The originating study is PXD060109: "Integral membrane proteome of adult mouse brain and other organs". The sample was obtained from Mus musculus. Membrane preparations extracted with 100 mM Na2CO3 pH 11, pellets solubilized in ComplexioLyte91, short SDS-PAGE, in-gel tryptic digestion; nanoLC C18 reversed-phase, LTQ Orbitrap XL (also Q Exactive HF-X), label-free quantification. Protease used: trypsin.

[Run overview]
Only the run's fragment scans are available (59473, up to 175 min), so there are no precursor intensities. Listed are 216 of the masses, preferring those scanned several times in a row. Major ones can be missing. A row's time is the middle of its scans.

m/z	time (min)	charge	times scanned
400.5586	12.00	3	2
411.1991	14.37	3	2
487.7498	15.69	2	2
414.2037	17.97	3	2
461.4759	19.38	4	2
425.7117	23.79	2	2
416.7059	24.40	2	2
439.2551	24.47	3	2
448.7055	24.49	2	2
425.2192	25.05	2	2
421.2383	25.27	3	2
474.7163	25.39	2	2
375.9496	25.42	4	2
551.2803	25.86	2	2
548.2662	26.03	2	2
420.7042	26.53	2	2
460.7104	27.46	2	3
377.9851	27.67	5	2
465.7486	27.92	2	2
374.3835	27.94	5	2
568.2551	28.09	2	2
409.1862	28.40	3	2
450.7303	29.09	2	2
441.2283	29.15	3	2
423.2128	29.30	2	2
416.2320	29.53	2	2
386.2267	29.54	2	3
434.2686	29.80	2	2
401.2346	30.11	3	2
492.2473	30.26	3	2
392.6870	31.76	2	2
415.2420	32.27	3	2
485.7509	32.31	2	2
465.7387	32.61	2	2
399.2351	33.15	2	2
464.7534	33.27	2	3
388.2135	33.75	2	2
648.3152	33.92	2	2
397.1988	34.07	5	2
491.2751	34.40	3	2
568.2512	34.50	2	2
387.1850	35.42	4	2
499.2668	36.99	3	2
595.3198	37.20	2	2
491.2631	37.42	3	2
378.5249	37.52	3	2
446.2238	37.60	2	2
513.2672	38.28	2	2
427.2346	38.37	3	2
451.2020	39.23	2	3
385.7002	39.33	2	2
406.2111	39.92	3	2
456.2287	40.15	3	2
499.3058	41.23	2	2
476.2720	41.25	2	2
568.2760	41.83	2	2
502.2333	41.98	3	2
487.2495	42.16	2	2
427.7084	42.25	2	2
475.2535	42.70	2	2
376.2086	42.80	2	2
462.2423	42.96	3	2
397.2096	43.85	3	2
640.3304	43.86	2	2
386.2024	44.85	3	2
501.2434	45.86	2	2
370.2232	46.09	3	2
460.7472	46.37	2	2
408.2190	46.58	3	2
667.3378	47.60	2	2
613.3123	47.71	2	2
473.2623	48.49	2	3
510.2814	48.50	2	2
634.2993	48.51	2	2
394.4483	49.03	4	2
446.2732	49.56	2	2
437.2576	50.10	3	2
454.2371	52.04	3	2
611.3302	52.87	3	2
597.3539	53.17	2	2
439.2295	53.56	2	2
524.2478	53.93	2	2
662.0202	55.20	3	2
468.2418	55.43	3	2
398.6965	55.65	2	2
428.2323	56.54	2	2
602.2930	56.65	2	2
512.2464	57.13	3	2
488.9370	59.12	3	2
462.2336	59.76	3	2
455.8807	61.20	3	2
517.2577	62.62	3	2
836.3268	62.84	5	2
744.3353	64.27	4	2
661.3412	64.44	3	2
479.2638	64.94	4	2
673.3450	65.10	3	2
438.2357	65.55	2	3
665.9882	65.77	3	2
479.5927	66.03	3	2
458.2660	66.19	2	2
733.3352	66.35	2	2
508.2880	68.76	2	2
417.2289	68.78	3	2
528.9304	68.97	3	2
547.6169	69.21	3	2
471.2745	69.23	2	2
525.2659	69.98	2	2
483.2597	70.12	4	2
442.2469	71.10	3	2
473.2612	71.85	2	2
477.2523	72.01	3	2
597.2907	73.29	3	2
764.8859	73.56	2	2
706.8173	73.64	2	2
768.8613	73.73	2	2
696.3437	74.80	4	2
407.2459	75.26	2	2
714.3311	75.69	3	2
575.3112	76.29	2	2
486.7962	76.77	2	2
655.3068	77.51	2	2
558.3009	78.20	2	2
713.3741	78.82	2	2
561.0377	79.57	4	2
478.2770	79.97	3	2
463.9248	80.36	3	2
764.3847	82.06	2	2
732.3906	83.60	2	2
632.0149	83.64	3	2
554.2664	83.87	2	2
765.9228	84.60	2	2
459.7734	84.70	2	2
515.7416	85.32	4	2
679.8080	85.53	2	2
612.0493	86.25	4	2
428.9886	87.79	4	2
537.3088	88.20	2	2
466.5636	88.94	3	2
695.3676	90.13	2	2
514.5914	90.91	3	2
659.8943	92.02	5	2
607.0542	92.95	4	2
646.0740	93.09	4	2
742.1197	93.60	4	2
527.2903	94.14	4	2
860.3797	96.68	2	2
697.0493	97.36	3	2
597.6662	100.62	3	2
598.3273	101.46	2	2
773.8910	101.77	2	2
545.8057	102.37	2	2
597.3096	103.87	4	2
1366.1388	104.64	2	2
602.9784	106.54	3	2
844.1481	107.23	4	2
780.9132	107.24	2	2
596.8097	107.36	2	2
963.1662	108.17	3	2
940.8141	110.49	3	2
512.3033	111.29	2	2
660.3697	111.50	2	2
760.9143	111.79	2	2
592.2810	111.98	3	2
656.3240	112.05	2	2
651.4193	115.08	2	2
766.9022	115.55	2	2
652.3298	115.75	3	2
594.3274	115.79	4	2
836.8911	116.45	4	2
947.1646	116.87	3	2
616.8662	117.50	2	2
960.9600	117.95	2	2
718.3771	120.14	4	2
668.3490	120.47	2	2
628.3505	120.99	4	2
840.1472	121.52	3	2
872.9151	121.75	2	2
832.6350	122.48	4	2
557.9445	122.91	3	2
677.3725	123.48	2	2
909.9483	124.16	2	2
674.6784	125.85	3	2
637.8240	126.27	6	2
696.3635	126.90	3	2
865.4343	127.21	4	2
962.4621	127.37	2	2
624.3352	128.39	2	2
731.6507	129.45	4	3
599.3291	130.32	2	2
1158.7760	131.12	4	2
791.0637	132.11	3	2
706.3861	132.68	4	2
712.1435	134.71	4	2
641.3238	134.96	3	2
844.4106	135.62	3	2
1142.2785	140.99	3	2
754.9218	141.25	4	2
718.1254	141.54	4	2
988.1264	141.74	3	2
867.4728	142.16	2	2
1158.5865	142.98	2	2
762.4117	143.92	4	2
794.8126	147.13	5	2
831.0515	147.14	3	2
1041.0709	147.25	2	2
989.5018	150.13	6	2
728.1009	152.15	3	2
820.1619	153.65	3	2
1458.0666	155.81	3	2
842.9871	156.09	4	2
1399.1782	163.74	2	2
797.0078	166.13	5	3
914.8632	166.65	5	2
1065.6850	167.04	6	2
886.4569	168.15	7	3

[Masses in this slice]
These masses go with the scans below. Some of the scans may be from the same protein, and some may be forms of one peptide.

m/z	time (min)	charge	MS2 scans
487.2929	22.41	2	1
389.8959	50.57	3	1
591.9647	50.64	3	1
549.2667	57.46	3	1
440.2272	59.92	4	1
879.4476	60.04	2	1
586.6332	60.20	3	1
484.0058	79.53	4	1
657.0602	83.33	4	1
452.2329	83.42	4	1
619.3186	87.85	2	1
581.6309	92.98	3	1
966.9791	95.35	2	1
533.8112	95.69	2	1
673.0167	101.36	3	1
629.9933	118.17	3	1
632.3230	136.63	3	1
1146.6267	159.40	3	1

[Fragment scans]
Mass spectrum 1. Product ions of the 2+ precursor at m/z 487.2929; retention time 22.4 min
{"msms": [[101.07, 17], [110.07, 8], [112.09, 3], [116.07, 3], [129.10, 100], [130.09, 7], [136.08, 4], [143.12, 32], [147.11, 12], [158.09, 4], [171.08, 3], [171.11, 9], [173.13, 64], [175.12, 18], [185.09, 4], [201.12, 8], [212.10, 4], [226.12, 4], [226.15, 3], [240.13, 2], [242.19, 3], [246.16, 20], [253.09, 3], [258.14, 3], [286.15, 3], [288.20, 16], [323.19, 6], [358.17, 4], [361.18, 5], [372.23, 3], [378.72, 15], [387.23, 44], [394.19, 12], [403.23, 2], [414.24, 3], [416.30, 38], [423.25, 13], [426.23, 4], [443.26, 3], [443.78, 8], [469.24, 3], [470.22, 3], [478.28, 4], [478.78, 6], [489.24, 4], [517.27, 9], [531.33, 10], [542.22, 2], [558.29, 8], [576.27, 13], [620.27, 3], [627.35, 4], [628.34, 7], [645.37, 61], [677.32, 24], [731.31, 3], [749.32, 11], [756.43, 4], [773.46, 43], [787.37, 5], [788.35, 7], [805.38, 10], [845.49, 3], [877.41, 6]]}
Peptide: SLKNDLRK
Assignment confidence: 90%
Lower-ranked matches: none close
Ion assignments: {"129.10": "y1-18", "173.13": "a2", "645.37": "y5", "387.23": "y6(2+)", "773.46": "y6", "416.30": "y3", "378.72": "y6-17(2+)", "147.11": "y1", "531.33": "y4", "443.78": "y7(2+)", "201.12": "b2", "558.29": "b5", "628.34": "y5-17", "130.09": "y1-17", "323.19": "y5(2+)", "478.78": "prec-17(2+)", "358.17": "int(KND)", "756.43": "y6-17", "478.28": "prec-18(2+)", "426.23": "b4-17", "627.35": "y5-18", "414.24": "b7(2+)", "112.09": "imm(R-17)", "242.19": "int(LK)"}

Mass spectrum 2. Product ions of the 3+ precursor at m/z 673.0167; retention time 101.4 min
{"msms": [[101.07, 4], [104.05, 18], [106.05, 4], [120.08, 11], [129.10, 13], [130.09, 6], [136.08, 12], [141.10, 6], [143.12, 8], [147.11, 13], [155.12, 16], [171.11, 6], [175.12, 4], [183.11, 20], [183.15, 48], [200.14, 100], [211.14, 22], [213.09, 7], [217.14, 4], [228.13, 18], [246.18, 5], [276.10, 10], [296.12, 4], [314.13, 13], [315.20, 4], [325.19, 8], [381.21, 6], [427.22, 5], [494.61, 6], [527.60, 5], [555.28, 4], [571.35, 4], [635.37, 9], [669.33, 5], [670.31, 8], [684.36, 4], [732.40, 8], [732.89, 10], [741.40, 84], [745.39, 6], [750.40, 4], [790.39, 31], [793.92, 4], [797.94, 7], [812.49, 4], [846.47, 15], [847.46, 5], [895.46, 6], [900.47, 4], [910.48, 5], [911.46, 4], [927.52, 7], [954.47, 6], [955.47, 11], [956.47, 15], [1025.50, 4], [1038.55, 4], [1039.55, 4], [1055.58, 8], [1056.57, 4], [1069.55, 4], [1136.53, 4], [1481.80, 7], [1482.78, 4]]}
Peptide: NLPLPDTIQDIQKQS(+79.97)VK
Assignment confidence: 99%
Lower-ranked matches: none close
Source protein: Solute carrier family 22 member 12 (Slc22a12, Q8CFZ5)
Ion assignments: {"200.14": "a2", "741.40": "y13-98(2+)", "183.15": "int(LP-28)", "790.39": "y13(2+)", "211.14": "int(LP)", "228.13": "b2", "846.47": "b8-18", "314.13": "int(PDT)", "129.10": "y1-18", "147.11": "y1", "635.37": "y11-98(2+)", "1055.58": "y9-98", "670.31": "int(PDTIQD)", "325.19": "b3", "797.94": "y14-98(2+)", "927.52": "y8-98", "213.09": "int(PD)", "1481.80": "y13-98", "130.09": "y1-17", "895.46": "y15(2+)", "847.46": "b8-17", "910.48": "y7", "427.22": "int(LPDT)", "246.18": "y2", "669.33": "y5", "296.12": "int(PDT-18)", "1136.53": "y9-17", "315.20": "y3-98", "1025.50": "y8", "571.35": "y5-98", "101.07": "imm(Q)", "555.28": "int(PDTIQ)", "812.49": "y7-98", "684.36": "y11(2+)"}

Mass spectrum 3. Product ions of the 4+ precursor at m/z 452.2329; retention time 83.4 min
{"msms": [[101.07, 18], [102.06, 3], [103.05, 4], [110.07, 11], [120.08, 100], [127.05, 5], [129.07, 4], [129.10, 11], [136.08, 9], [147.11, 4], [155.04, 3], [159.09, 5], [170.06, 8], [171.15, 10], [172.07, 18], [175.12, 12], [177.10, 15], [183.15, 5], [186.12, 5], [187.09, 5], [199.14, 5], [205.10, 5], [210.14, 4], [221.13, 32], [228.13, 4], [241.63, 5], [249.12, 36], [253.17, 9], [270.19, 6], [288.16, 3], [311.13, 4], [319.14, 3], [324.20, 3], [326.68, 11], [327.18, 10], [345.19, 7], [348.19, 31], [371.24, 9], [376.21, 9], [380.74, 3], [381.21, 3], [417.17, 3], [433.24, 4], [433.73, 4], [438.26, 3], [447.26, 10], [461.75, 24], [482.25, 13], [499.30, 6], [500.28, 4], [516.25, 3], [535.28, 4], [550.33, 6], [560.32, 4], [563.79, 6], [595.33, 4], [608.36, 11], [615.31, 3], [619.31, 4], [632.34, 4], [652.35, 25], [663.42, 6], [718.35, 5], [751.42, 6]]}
Peptide: not identified

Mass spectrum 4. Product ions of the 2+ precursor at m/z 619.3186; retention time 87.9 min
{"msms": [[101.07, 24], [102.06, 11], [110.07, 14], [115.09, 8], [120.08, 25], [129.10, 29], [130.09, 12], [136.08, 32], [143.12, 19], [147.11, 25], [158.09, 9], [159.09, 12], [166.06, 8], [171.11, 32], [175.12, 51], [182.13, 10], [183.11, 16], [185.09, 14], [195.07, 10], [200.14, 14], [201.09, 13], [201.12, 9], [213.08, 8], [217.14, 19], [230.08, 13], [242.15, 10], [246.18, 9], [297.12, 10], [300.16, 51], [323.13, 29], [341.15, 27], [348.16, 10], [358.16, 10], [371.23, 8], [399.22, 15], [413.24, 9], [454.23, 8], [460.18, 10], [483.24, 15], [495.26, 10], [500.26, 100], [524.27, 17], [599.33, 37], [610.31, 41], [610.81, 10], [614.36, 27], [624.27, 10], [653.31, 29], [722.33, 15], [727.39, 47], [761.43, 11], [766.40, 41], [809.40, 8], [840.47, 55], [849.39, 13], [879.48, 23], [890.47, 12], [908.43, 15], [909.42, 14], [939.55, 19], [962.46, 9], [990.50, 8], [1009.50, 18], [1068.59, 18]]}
Peptide: ETQLLEDYVK
Assignment confidence: 99%
Lower-ranked matches: none close
Source protein: Endoplasmic reticulum mannosyl-oligosaccharide 1,2-alpha-mannosidase (Man1b1, A2AJ15)
Ion assignments: {"610.31": "prec-18(2+)", "766.40": "y6", "136.08": "imm(Y)", "129.10": "y1-18", "653.31": "y5", "341.15": "b3-18", "147.11": "y1", "101.07": "imm(Q)", "879.48": "y7", "524.27": "y4", "130.09": "y1-17", "102.06": "a1", "495.26": "y8-18(2+)", "610.81": "prec-17(2+)", "358.16": "int(LED)", "246.18": "y2", "213.08": "b2-18", "990.50": "y8-17", "454.23": "b4-18"}
Probable second peptide in the scan: VAEVLQVPPMR [z=2] - b2 171.11, y1 175.12, b3 300.16, b4 399.22, y4 500.26, y5 599.33, y6 727.39, y7 840.47, y9 1068.59

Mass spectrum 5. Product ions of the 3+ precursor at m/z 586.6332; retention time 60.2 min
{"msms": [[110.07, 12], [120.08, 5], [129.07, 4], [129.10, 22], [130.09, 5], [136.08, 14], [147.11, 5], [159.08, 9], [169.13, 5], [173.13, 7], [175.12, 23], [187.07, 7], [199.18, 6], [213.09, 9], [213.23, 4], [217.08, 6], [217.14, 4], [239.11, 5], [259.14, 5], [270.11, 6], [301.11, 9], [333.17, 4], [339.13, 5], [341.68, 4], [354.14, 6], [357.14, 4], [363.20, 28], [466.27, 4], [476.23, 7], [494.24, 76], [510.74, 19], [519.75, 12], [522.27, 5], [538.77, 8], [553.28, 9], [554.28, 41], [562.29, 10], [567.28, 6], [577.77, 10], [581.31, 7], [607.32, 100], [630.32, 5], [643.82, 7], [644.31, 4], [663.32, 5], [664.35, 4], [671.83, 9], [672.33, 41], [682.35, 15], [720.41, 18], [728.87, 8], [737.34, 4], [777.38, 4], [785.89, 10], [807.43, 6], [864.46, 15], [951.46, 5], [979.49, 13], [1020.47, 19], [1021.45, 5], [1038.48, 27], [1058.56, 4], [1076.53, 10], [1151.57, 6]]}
Peptide: KVTHDTPDGSILMSTR
Assignment confidence: 99%
Lower-ranked matches: none close
Source protein: Solute carrier family 22 member 12 (Slc22a12, Q8CFZ5)
Ion assignments: {"607.32": "y5", "494.24": "y4", "363.20": "y3", "1038.48": "b10", "175.12": "y1", "510.74": "b10-18(2+)", "1020.47": "b10-18", "720.41": "y6", "864.46": "y8", "682.35": "b6", "979.49": "y9", "110.07": "imm(H)", "519.75": "b10(2+)", "1076.53": "y10", "213.09": "int(PD)", "538.77": "y10(2+)", "581.31": "b5", "476.23": "b9(2+)", "807.43": "y7", "354.14": "int(THD)", "270.11": "int(PDG)", "567.28": "b11-18(2+)", "1151.57": "b11", "217.08": "int(DT)", "259.14": "y2-17", "239.11": "y4-17(2+)", "951.46": "b9", "1021.45": "b10-17", "341.68": "b6(2+)", "333.17": "b6-17(2+)", "357.14": "int(PDGS)", "664.35": "b6-18", "466.27": "b4"}

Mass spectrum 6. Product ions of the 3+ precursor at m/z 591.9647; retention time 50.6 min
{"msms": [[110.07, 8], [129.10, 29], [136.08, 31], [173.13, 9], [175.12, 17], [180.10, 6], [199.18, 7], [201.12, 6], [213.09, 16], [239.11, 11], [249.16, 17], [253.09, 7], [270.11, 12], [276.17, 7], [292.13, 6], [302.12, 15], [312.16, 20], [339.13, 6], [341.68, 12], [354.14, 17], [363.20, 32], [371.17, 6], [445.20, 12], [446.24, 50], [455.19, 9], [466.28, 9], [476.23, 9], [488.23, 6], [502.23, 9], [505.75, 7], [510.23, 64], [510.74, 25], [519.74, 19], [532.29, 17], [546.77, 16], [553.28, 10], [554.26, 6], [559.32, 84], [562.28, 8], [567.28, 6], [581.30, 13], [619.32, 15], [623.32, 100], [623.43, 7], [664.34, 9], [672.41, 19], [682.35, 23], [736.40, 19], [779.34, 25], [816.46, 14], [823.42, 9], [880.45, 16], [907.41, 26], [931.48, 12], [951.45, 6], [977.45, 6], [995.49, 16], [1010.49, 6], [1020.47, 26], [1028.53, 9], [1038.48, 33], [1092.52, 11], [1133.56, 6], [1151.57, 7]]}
Compared with scan 5, this peptide measures about 15.99 Da heavier. Recurring here: that scan's b6(2+), b9, b9(2+), b10, b10(2+), b11, y1 and y3. Moved by the same mass: scan 5's y4 to 510.23, y5 to 623.32, y6 to 736.40, y8 to 880.45, y9 to 995.49.
Peptide: KVTHDTPDGSILM(+15.99)STR
Assignment confidence: 99%
Lower-ranked matches: none close
Source protein: Solute carrier family 22 member 12 (Slc22a12, Q8CFZ5)
Ion assignments: {"623.32": "y5", "559.32": "y5-64", "510.23": "y4", "446.24": "y4-64", "1038.48": "b10", "363.20": "y3", "1020.47": "b10-18", "510.74": "b10-18(2+)", "682.35": "b6", "312.16": "y5(2+)", "672.41": "y6-64", "736.40": "y6", "519.74": "b10(2+)", "354.14": "int(THD)", "175.12": "y1", "213.09": "int(PD)", "880.45": "y8", "995.49": "y9", "546.77": "y10(2+)", "816.46": "y8-64", "581.30": "b5", "341.68": "b6(2+)", "270.11": "int(PDG)", "931.48": "y9-64", "239.11": "int(TH)", "1092.52": "y10", "466.28": "b4", "1028.53": "y10-64", "173.13": "int(VT-28)", "476.23": "b9(2+)", "664.34": "b6-18", "455.19": "int(THDT)", "110.07": "imm(H)", "253.09": "int(HD)", "1151.57": "b11", "276.17": "y2", "201.12": "int(VT)", "951.45": "b9", "1133.56": "b11-18", "567.28": "b11-18(2+)", "1010.49": "a10"}

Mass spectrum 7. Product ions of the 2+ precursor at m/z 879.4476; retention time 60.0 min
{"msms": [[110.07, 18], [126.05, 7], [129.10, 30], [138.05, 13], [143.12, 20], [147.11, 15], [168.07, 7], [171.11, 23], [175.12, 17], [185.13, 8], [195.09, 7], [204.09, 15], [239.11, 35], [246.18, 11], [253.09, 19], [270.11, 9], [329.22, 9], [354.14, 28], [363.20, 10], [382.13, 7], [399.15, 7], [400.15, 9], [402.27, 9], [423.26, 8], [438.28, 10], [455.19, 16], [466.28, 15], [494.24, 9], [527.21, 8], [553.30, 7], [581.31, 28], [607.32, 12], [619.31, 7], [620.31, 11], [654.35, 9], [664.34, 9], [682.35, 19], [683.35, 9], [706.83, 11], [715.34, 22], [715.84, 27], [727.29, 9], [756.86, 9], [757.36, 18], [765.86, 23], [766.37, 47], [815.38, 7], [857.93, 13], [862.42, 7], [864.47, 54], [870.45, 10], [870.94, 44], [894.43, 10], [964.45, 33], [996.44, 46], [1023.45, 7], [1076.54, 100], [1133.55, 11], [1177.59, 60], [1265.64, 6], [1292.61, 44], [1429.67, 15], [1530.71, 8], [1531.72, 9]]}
Same neutral mass as scan 5, at another charge and at about the same time. Shared peaks include scan 5's b5, b6, y1, y3, y4, y5, y8 and y10.
Peptide: KVTHDTPDGSILMSTR
Assignment confidence: 99%
Lower-ranked matches: none close
Source protein: Solute carrier family 22 member 12 (Slc22a12, Q8CFZ5)
Ion assignments: {"1076.54": "y10", "1177.59": "y11", "864.47": "y8", "1292.61": "y12", "870.94": "prec-17(2+)", "239.11": "int(TH)", "354.14": "int(THD)", "581.31": "b5", "715.84": "y13(2+) isotope", "765.86": "y14(2+)", "715.34": "y13(2+)", "253.09": "int(HD)", "682.35": "b6", "757.36": "y14-17(2+)", "110.07": "imm(H)", "175.12": "y1", "455.19": "int(THDT)", "466.28": "b4", "1429.67": "y13", "607.32": "y5", "1133.55": "b11-18", "706.83": "y13-17(2+)", "894.43": "b8", "438.28": "a4", "363.20": "y3", "870.45": "prec-18(2+)", "1531.72": "y14 isotope", "270.11": "int(PDG)", "494.24": "y4", "664.34": "b6-18", "329.22": "b3", "756.86": "y14-18(2+)", "654.35": "a6", "1530.71": "y14"}

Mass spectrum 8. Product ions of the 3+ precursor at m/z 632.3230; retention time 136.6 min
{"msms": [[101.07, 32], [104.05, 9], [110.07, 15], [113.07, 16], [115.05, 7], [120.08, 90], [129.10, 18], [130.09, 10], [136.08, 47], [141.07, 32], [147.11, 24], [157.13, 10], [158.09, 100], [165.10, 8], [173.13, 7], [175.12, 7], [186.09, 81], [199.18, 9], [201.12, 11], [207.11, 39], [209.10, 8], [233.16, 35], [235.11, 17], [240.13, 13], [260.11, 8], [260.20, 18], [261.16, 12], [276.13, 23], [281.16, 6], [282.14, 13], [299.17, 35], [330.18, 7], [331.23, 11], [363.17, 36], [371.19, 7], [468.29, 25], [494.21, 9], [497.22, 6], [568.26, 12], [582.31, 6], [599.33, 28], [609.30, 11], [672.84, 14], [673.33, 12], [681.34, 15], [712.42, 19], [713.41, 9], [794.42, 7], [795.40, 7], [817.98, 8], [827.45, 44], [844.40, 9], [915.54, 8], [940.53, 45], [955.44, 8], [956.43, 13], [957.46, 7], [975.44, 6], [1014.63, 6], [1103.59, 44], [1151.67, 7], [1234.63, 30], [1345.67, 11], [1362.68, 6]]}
Peptide: NAISFQMYLDIMHALK
Assignment confidence: 99%
Lower-ranked matches: none close
Source protein: Enoyl-CoA delta isomerase 3, peroxisomal (Eci3, Q78JN3)
Ion assignments: {"158.09": "a2", "120.08": "imm(F)", "186.09": "b2", "136.08": "imm(Y)", "940.53": "y8", "827.45": "y7", "1103.59": "y9", "207.11": "int(SF-28)", "363.17": "int(SFQ)", "299.17": "b3", "101.07": "imm(Q)", "1234.63": "y10", "599.33": "y5", "468.29": "y4", "147.11": "y1", "276.13": "int(FQ)", "712.42": "y6", "260.20": "y2", "129.10": "y1-18", "235.11": "int(SF)", "110.07": "imm(H)", "672.84": "y11-18(2+)", "282.14": "b3-17", "673.33": "y11-17(2+)", "331.23": "y3", "201.12": "int(IS)", "1345.67": "y11-17", "130.09": "y1-17", "494.21": "int(SFQM)", "104.05": "imm(M)", "209.10": "int(HA)", "955.44": "b8", "260.11": "int(QM)", "173.13": "int(IS-28)", "281.16": "b3-18", "1362.68": "y11", "582.31": "y5-17"}

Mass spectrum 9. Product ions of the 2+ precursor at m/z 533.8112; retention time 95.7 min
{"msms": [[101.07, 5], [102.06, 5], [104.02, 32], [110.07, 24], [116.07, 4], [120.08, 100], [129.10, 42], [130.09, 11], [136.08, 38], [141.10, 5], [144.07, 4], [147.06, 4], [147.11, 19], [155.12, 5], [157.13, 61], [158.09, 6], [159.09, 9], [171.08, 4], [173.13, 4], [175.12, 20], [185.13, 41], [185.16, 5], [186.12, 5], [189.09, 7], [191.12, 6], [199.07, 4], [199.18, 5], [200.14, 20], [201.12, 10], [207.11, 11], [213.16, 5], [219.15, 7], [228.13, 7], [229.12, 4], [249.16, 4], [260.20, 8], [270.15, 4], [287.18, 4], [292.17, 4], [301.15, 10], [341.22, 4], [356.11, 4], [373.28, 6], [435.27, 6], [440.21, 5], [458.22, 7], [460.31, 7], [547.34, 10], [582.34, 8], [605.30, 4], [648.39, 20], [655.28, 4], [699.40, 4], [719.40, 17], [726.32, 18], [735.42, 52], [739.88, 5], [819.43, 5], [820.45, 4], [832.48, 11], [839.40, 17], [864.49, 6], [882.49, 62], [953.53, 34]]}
Peptide: IAFSTSSLLK
Assignment confidence: 99%
Lower-ranked matches: none close
Source protein: Acyl-coenzyme A thioesterase 9, mitochondrial (Acot9, Q9R0X4) (or a close relative)
Ion assignments: {"120.08": "imm(F)", "882.49": "y8", "157.13": "a2", "735.42": "y7", "129.10": "y1-18", "185.13": "b2", "953.53": "y9", "648.39": "y6", "147.11": "y1", "130.09": "y1-17", "201.12": "int(SL)", "547.34": "y5", "260.20": "y2", "189.09": "int(ST)", "460.31": "y4", "373.28": "y3", "864.49": "y8-18", "173.13": "int(SL-28)", "171.08": "int(ST-18)"}

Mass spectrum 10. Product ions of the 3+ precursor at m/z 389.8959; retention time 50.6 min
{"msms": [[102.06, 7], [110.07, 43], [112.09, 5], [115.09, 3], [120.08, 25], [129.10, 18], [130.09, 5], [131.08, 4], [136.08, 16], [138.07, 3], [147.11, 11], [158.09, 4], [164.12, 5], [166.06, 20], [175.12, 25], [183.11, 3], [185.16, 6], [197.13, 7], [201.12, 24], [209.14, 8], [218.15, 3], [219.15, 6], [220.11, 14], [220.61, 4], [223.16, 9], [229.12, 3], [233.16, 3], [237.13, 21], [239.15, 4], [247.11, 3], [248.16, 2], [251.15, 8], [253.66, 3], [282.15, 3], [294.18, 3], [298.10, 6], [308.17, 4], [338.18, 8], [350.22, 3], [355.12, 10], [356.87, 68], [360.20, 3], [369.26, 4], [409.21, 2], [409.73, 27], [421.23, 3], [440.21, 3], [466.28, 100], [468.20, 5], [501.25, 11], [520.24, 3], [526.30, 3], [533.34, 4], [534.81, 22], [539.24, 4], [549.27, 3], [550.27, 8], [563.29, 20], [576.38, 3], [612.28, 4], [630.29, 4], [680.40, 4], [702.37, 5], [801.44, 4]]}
Peptide: VHLVRPGSFR
Assignment confidence: 99%
Lower-ranked matches: none close
Source protein: GH3 domain-containing protein (Ghdc, Q99J23)
Ion assignments: {"466.28": "y8(2+)", "356.87": "y9(3+)", "110.07": "imm(H)", "409.73": "y7(2+)", "175.12": "y1", "120.08": "imm(F)", "534.81": "y9(2+)", "237.13": "b2", "563.29": "y5", "223.16": "int(HL-28)", "209.14": "a2", "251.15": "int(HL)", "702.37": "y6-17", "112.09": "imm(R-17)", "369.26": "int(LVR)", "158.09": "y1-17", "801.44": "y7-17", "360.20": "y6(2+)", "282.15": "y5(2+)", "526.30": "y9-17(2+)"}
Probable second peptide in the scan: C(+57.02)HGIAEYYR [z=3] - b2 298.10, y2 338.18, b3 355.12, b4 468.20, y3 501.25, b5 539.24, y4 630.29

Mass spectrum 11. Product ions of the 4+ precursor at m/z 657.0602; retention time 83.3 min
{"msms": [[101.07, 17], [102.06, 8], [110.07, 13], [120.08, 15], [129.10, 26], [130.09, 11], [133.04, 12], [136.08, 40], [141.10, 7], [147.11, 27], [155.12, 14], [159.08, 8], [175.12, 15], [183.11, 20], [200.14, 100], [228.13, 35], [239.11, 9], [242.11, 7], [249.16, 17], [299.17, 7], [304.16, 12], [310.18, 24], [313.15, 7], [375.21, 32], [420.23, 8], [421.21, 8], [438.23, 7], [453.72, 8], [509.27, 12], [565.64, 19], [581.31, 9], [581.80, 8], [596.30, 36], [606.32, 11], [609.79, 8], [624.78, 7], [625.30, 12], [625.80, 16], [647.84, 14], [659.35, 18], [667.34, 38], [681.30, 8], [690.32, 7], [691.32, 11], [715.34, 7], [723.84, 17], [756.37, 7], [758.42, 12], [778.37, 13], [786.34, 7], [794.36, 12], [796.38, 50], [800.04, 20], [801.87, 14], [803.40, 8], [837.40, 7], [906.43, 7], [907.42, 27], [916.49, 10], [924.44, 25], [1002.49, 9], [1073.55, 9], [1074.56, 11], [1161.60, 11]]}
Peptide: NLSEENRDKLDNC(+57.02)LQEASAQYK
Assignment confidence: 90%
Lower-ranked matches: none close
Source protein: GH3 domain-containing protein (Ghdc, Q99J23)
Ion assignments: {"200.14": "a2", "796.38": "y7", "136.08": "imm(Y)", "667.34": "y6", "596.30": "y5", "228.13": "b2", "907.42": "y8-17", "147.11": "y1", "129.10": "y1-18", "924.44": "y8", "310.18": "y2", "800.04": "y20(3+)", "101.07": "imm(Q)", "778.37": "y7-18", "509.27": "y4", "133.04": "imm(C(cam))", "130.09": "y1-17", "102.06": "imm(E)", "159.08": "int(AS)", "420.23": "y3-18", "453.72": "y8-18(2+)", "421.21": "y3-17", "906.43": "y8-18", "438.23": "y3", "786.34": "b13-17(2+)"}

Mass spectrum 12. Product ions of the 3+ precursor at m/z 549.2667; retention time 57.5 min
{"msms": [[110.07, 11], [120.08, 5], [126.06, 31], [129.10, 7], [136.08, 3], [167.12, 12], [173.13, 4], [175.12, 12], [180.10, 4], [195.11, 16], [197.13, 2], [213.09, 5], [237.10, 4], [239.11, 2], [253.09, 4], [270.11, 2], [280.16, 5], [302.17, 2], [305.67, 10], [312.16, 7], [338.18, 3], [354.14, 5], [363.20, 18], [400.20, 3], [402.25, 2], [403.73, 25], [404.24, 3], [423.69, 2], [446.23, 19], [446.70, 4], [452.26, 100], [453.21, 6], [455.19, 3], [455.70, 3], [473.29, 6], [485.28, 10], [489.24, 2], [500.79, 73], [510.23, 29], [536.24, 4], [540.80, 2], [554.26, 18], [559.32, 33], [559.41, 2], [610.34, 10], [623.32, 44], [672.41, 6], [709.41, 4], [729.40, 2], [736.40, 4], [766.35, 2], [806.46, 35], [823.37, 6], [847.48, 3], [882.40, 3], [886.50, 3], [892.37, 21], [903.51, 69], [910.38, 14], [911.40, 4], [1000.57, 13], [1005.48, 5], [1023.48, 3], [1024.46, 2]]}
Relative to scan 6, the neutral mass is about 128.09 Da lighter. Shared peaks include that scan's y1, y3, y4, y5, y5(2+) and y6. Moved by the same mass, divided by the ion's charge: scan 6's b4 to 338.18 (b3 here), b5 to 453.21 (b4 here), b6 to 554.26 (b5 here), b10 to 910.38 (b9 here), b10(2+) to 455.70 (b9(2+) here).
Peptide: VTHDTPDGSILM(+15.99)STR
Assignment confidence: 99%
Lower-ranked matches: none close
Source protein: Solute carrier family 22 member 12 (Slc22a12, Q8CFZ5)
Ion assignments: {"623.32": "y5", "559.32": "y5-64", "510.23": "y4", "892.37": "b9-18", "446.23": "y4-64", "363.20": "y3", "554.26": "b5", "910.38": "b9", "175.12": "y1", "110.07": "imm(H)", "312.16": "y5(2+)", "453.21": "b4", "672.41": "y6-64", "354.14": "int(THD)", "280.16": "y5-64(2+)", "173.13": "a2", "446.70": "b9-18(2+)", "736.40": "y6", "536.24": "b5-18", "1023.48": "b10", "338.18": "b3", "882.40": "a9", "455.70": "b9(2+)", "270.11": "int(PDG)", "489.24": "y9-18(2+)", "766.35": "b7"}

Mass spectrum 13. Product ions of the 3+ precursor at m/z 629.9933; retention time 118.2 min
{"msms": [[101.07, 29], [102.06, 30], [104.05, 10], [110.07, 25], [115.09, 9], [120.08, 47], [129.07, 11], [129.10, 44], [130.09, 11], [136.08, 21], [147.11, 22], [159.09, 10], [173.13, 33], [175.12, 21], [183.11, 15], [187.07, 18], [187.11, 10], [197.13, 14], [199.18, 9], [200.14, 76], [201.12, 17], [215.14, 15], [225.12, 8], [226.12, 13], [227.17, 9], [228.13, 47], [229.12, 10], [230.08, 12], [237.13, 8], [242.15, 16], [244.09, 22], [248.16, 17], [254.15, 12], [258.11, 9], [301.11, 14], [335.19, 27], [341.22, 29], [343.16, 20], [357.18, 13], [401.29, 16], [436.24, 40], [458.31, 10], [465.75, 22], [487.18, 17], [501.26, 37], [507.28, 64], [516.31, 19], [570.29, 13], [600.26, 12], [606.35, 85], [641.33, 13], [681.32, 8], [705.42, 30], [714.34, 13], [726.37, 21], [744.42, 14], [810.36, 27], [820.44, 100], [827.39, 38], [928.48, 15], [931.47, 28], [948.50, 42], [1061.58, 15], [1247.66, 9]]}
Peptide: NLINDAGEIQDVVATSTK
Assignment confidence: 99%
Lower-ranked matches: none close
Source protein: Enoyl-CoA delta isomerase 3, peroxisomal (Eci3, Q78JN3)
Ion assignments: {"820.44": "y8", "606.35": "y6", "200.14": "a2", "507.28": "y5", "228.13": "b2", "129.10": "y1-18", "948.50": "y9", "436.24": "y4", "827.39": "b8", "102.06": "imm(E)", "705.42": "y7", "341.22": "b3", "101.07": "imm(Q)", "931.47": "y9-17", "335.19": "y3", "810.36": "b8-17", "465.75": "y9-18(2+)", "244.09": "int(QD)", "147.11": "y1", "343.16": "int(IND)", "187.07": "int(DA)", "248.16": "y2", "242.15": "int(IQ)", "1061.58": "y10", "301.11": "int(NDA)", "570.29": "b5", "357.18": "int(IQD)", "641.33": "b6", "230.08": "int(ND)", "130.09": "y1-17", "129.07": "int(AG)", "199.18": "int(LI-28)", "258.11": "int(AGE)", "227.17": "int(LI)", "681.32": "b7-17"}

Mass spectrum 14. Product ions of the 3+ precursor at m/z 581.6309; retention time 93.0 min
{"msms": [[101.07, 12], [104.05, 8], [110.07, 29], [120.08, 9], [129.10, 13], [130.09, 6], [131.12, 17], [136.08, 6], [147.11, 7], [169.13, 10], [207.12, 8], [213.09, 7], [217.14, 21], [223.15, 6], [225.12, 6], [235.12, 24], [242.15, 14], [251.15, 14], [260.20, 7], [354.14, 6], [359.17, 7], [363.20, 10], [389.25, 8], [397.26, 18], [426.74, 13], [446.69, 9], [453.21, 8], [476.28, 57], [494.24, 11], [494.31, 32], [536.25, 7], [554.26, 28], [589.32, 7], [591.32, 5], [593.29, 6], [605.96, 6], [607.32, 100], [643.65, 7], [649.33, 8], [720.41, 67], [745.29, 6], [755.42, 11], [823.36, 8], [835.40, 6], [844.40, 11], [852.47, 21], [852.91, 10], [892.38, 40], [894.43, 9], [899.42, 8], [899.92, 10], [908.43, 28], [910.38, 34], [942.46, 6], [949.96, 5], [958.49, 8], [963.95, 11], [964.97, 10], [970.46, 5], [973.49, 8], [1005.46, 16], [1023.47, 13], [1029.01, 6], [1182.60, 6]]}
Relative to scan 12, this peptide measures about 97.09 Da heavier. Shared peaks include that scan's b4, b5, b9 and b10. Moved by the same mass: that scan's y4 to 607.32 (y5 here), y5 to 720.41 (y6 here).
Peptide: VTHDTPDGSILMSTRL
Assignment confidence: 99%
Lower-ranked matches: none close
Source protein: Solute carrier family 22 member 12 (Slc22a12, Q8CFZ5)
Ion assignments: {"607.32": "y5", "720.41": "y6", "476.28": "y4", "892.38": "b9-18", "910.38": "b9", "110.07": "imm(H)", "554.26": "b5", "1005.46": "b10-18", "1023.47": "b10", "446.69": "b9-18(2+)", "823.36": "b8", "104.05": "imm(M)", "389.25": "y3", "453.21": "b4", "536.25": "b5-18", "213.09": "int(PD)", "589.32": "y5-18", "354.14": "int(THD)"}
Probable second peptide in the scan: IQEETHHLVEAIREEGGQPFNPHLK [z=5] - y1 147.11, b2 242.15, y2 260.20, y3 397.26, y4 494.31, y6 755.42, y7 852.47

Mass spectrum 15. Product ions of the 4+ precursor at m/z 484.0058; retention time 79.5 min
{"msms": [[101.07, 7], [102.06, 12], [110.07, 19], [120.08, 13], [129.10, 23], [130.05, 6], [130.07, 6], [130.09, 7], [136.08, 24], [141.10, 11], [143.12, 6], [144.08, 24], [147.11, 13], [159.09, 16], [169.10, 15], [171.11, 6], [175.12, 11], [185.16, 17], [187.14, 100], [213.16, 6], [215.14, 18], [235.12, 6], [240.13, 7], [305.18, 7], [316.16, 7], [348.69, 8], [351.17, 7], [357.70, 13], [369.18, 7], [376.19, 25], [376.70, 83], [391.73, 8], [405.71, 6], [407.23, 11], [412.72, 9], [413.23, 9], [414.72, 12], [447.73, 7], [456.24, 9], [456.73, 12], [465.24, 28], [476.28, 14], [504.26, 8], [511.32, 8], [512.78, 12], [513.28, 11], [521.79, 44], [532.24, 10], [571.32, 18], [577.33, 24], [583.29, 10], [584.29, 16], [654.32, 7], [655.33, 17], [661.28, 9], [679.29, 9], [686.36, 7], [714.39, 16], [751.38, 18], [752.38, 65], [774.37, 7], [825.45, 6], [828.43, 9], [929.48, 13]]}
Peptide: EKEYELVLTNHTSLTR
Assignment confidence: 99%
Lower-ranked matches: none close
Source protein: GH3 domain-containing protein (Ghdc, Q99J23)
Ion assignments: {"521.79": "y9(2+)", "465.24": "y8(2+)", "577.33": "y5", "136.08": "imm(Y)", "110.07": "imm(H)", "571.32": "y10(2+)", "714.39": "y6", "476.28": "y4", "357.70": "y6(2+)", "929.48": "y8", "456.73": "y8-17(2+)", "102.06": "a1", "414.72": "y7(2+)", "512.78": "y9-18(2+)", "175.12": "y1", "513.28": "y9-17(2+)", "532.24": "b4-18", "661.28": "b5-18", "828.43": "y7", "456.24": "y8-18(2+)", "679.29": "b5", "348.69": "y6-18(2+)", "240.13": "b2-18", "774.37": "b6-18", "369.18": "b3-18", "405.71": "y7-18(2+)"}

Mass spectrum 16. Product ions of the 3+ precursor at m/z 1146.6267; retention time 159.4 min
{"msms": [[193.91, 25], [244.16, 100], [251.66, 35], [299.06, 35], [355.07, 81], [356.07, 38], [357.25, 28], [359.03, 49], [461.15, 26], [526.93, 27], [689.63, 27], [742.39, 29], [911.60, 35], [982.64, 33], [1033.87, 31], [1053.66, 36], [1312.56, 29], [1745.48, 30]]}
Peptide: TAVELLDVFVGLEADGEELAEAIAAGILGTLLPK
Assignment confidence: 60%
Lower-ranked matches: something unlisted (40%)
Source protein: GH3 domain-containing protein (Ghdc, Q99J23), if the peptide is right
Ion assignments: {"244.16": "y2", "1053.66": "y11", "911.60": "y9", "982.64": "y10", "742.39": "b7", "357.25": "y3"}

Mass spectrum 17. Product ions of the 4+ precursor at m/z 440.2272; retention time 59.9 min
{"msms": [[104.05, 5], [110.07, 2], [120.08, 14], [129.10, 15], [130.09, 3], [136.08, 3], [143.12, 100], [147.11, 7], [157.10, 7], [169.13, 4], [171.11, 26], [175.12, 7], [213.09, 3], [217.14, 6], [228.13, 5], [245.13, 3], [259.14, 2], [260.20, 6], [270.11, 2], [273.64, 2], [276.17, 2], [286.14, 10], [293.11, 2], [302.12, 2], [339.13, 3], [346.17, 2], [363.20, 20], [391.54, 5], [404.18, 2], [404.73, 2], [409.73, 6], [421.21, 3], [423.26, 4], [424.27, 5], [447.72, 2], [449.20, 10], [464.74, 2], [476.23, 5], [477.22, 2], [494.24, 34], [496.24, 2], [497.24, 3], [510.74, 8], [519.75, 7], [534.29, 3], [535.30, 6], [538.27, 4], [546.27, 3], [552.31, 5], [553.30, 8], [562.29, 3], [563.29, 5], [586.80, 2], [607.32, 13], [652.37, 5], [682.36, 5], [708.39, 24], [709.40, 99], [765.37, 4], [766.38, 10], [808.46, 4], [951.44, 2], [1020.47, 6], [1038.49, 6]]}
The same neutral mass as scan 7, at another charge and at about the same time. The peaks in common include scan 7's b6, y1, y3, y4 and y5.
Peptide: KVTHDTPDGSILMSTR
Assignment confidence: 99%
Lower-ranked matches: none close
Source protein: Solute carrier family 22 member 12 (Slc22a12, Q8CFZ5)
Ion assignments: {"494.24": "y4", "363.20": "y3", "607.32": "y5", "510.74": "b10-18(2+)", "519.75": "b10(2+)", "175.12": "y1", "1020.47": "b10-18", "1038.49": "b10", "682.36": "b6", "476.23": "b9(2+)", "104.05": "imm(M)", "563.29": "b5-18", "110.07": "imm(H)", "259.14": "y2-17", "276.17": "y2", "447.72": "b8(2+)", "270.11": "int(PDG)", "346.17": "y3-17"}

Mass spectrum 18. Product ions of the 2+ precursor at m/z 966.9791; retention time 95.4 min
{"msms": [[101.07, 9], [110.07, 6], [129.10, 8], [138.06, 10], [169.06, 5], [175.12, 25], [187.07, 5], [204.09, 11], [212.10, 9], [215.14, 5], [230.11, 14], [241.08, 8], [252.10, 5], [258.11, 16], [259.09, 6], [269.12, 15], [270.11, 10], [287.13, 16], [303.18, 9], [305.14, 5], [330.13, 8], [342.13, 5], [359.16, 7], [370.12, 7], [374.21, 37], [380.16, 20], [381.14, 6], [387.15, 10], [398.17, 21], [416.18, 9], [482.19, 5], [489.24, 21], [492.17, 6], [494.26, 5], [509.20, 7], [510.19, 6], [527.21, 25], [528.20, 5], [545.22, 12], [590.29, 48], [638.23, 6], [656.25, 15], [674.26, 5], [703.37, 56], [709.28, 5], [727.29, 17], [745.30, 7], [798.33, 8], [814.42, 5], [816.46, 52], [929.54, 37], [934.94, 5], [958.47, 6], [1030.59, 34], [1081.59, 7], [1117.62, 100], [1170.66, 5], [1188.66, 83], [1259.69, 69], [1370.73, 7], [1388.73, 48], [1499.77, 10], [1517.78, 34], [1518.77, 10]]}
Peptide: EGTQEEAASTLLLTDAQR
Assignment confidence: 99%
Lower-ranked matches: none close
Source protein: GH3 domain-containing protein (Ghdc, Q99J23)
Ion assignments: {"1117.62": "y10", "1188.66": "y11", "1259.69": "y12", "703.37": "y6", "816.46": "y7", "590.29": "y5", "1388.73": "y13", "374.21": "y3", "929.54": "y8", "1517.78": "y14", "1030.59": "y9", "527.21": "b5-18", "175.12": "y1", "398.17": "b4-18", "489.24": "y4", "727.29": "b7-18", "287.13": "int(GTQ)", "258.11": "int(QE)", "269.12": "int(GTQ-18)", "656.25": "b6-18", "230.11": "int(TQ)", "545.22": "b5", "387.15": "int(QEE)", "1499.77": "y14-18", "270.11": "b3-18", "101.07": "imm(Q)", "212.10": "int(TQ-18)", "303.18": "y2", "416.18": "b4", "241.08": "int(EE-18)", "798.33": "b8-18", "330.13": "int(EEA)", "745.30": "b7", "1370.73": "y13-18", "359.16": "int(TQE)", "259.09": "int(EE)", "958.47": "prec-17(2+)", "169.06": "b2-18", "814.42": "y15-18(2+)", "187.07": "b2", "528.20": "b5-17", "215.14": "int(TL)", "674.26": "b6", "1170.66": "y11-18"}

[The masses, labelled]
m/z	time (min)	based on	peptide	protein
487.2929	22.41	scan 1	SLKNDLRK	-
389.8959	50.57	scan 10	VHLVRPGSFR	Ghdc
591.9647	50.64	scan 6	KVTHDTPDGSILM(+15.99)STR	Slc22a12
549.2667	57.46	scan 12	VTHDTPDGSILM(+15.99)STR	Slc22a12
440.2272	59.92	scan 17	KVTHDTPDGSILMSTR	Slc22a12
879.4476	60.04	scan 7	KVTHDTPDGSILMSTR	Slc22a12
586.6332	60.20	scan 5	KVTHDTPDGSILMSTR	Slc22a12
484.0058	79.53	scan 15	EKEYELVLTNHTSLTR	Ghdc
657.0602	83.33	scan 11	NLSEENRDKLDNC(+57.02)LQEASAQYK	Ghdc
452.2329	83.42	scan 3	unknown	-
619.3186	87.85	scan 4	ETQLLEDYVK	Man1b1
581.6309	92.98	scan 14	VTHDTPDGSILMSTRL	Slc22a12
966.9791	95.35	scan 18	EGTQEEAASTLLLTDAQR	Ghdc
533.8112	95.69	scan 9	IAFSTSSLLK	Acot9 (or a close relative)
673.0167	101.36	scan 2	NLPLPDTIQDIQKQS(+79.97)VK	Slc22a12
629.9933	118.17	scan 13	NLINDAGEIQDVVATSTK	Eci3
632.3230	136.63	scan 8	NAISFQMYLDIMHALK	Eci3
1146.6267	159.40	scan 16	TAVELLDVFVGLEADGEELAEAIAAGILGTLLPK (uncertain)	Ghdc, if the peptide is right

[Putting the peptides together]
- Scans 2, 5, 6, 7, 12, 14 and 17: 4 peptides of Solute carrier family 22 member 12 (Slc22a12, Q8CFZ5). These scans cover residues 520-553 of its 553 residues.
- Scans 8 and 13: 2 peptides of Enoyl-CoA delta isomerase 3, peroxisomal (Eci3, Q78JN3). These scans cover residues 84-99 and 126-143 of its 317 residues.
- Scans 10, 11, 15 and 18: 4 peptides of GH3 domain-containing protein (Ghdc, Q99J23). These scans cover residues 329-362, 451-472 and 485-494 of its 532 residues. Scan 16 may belong here too.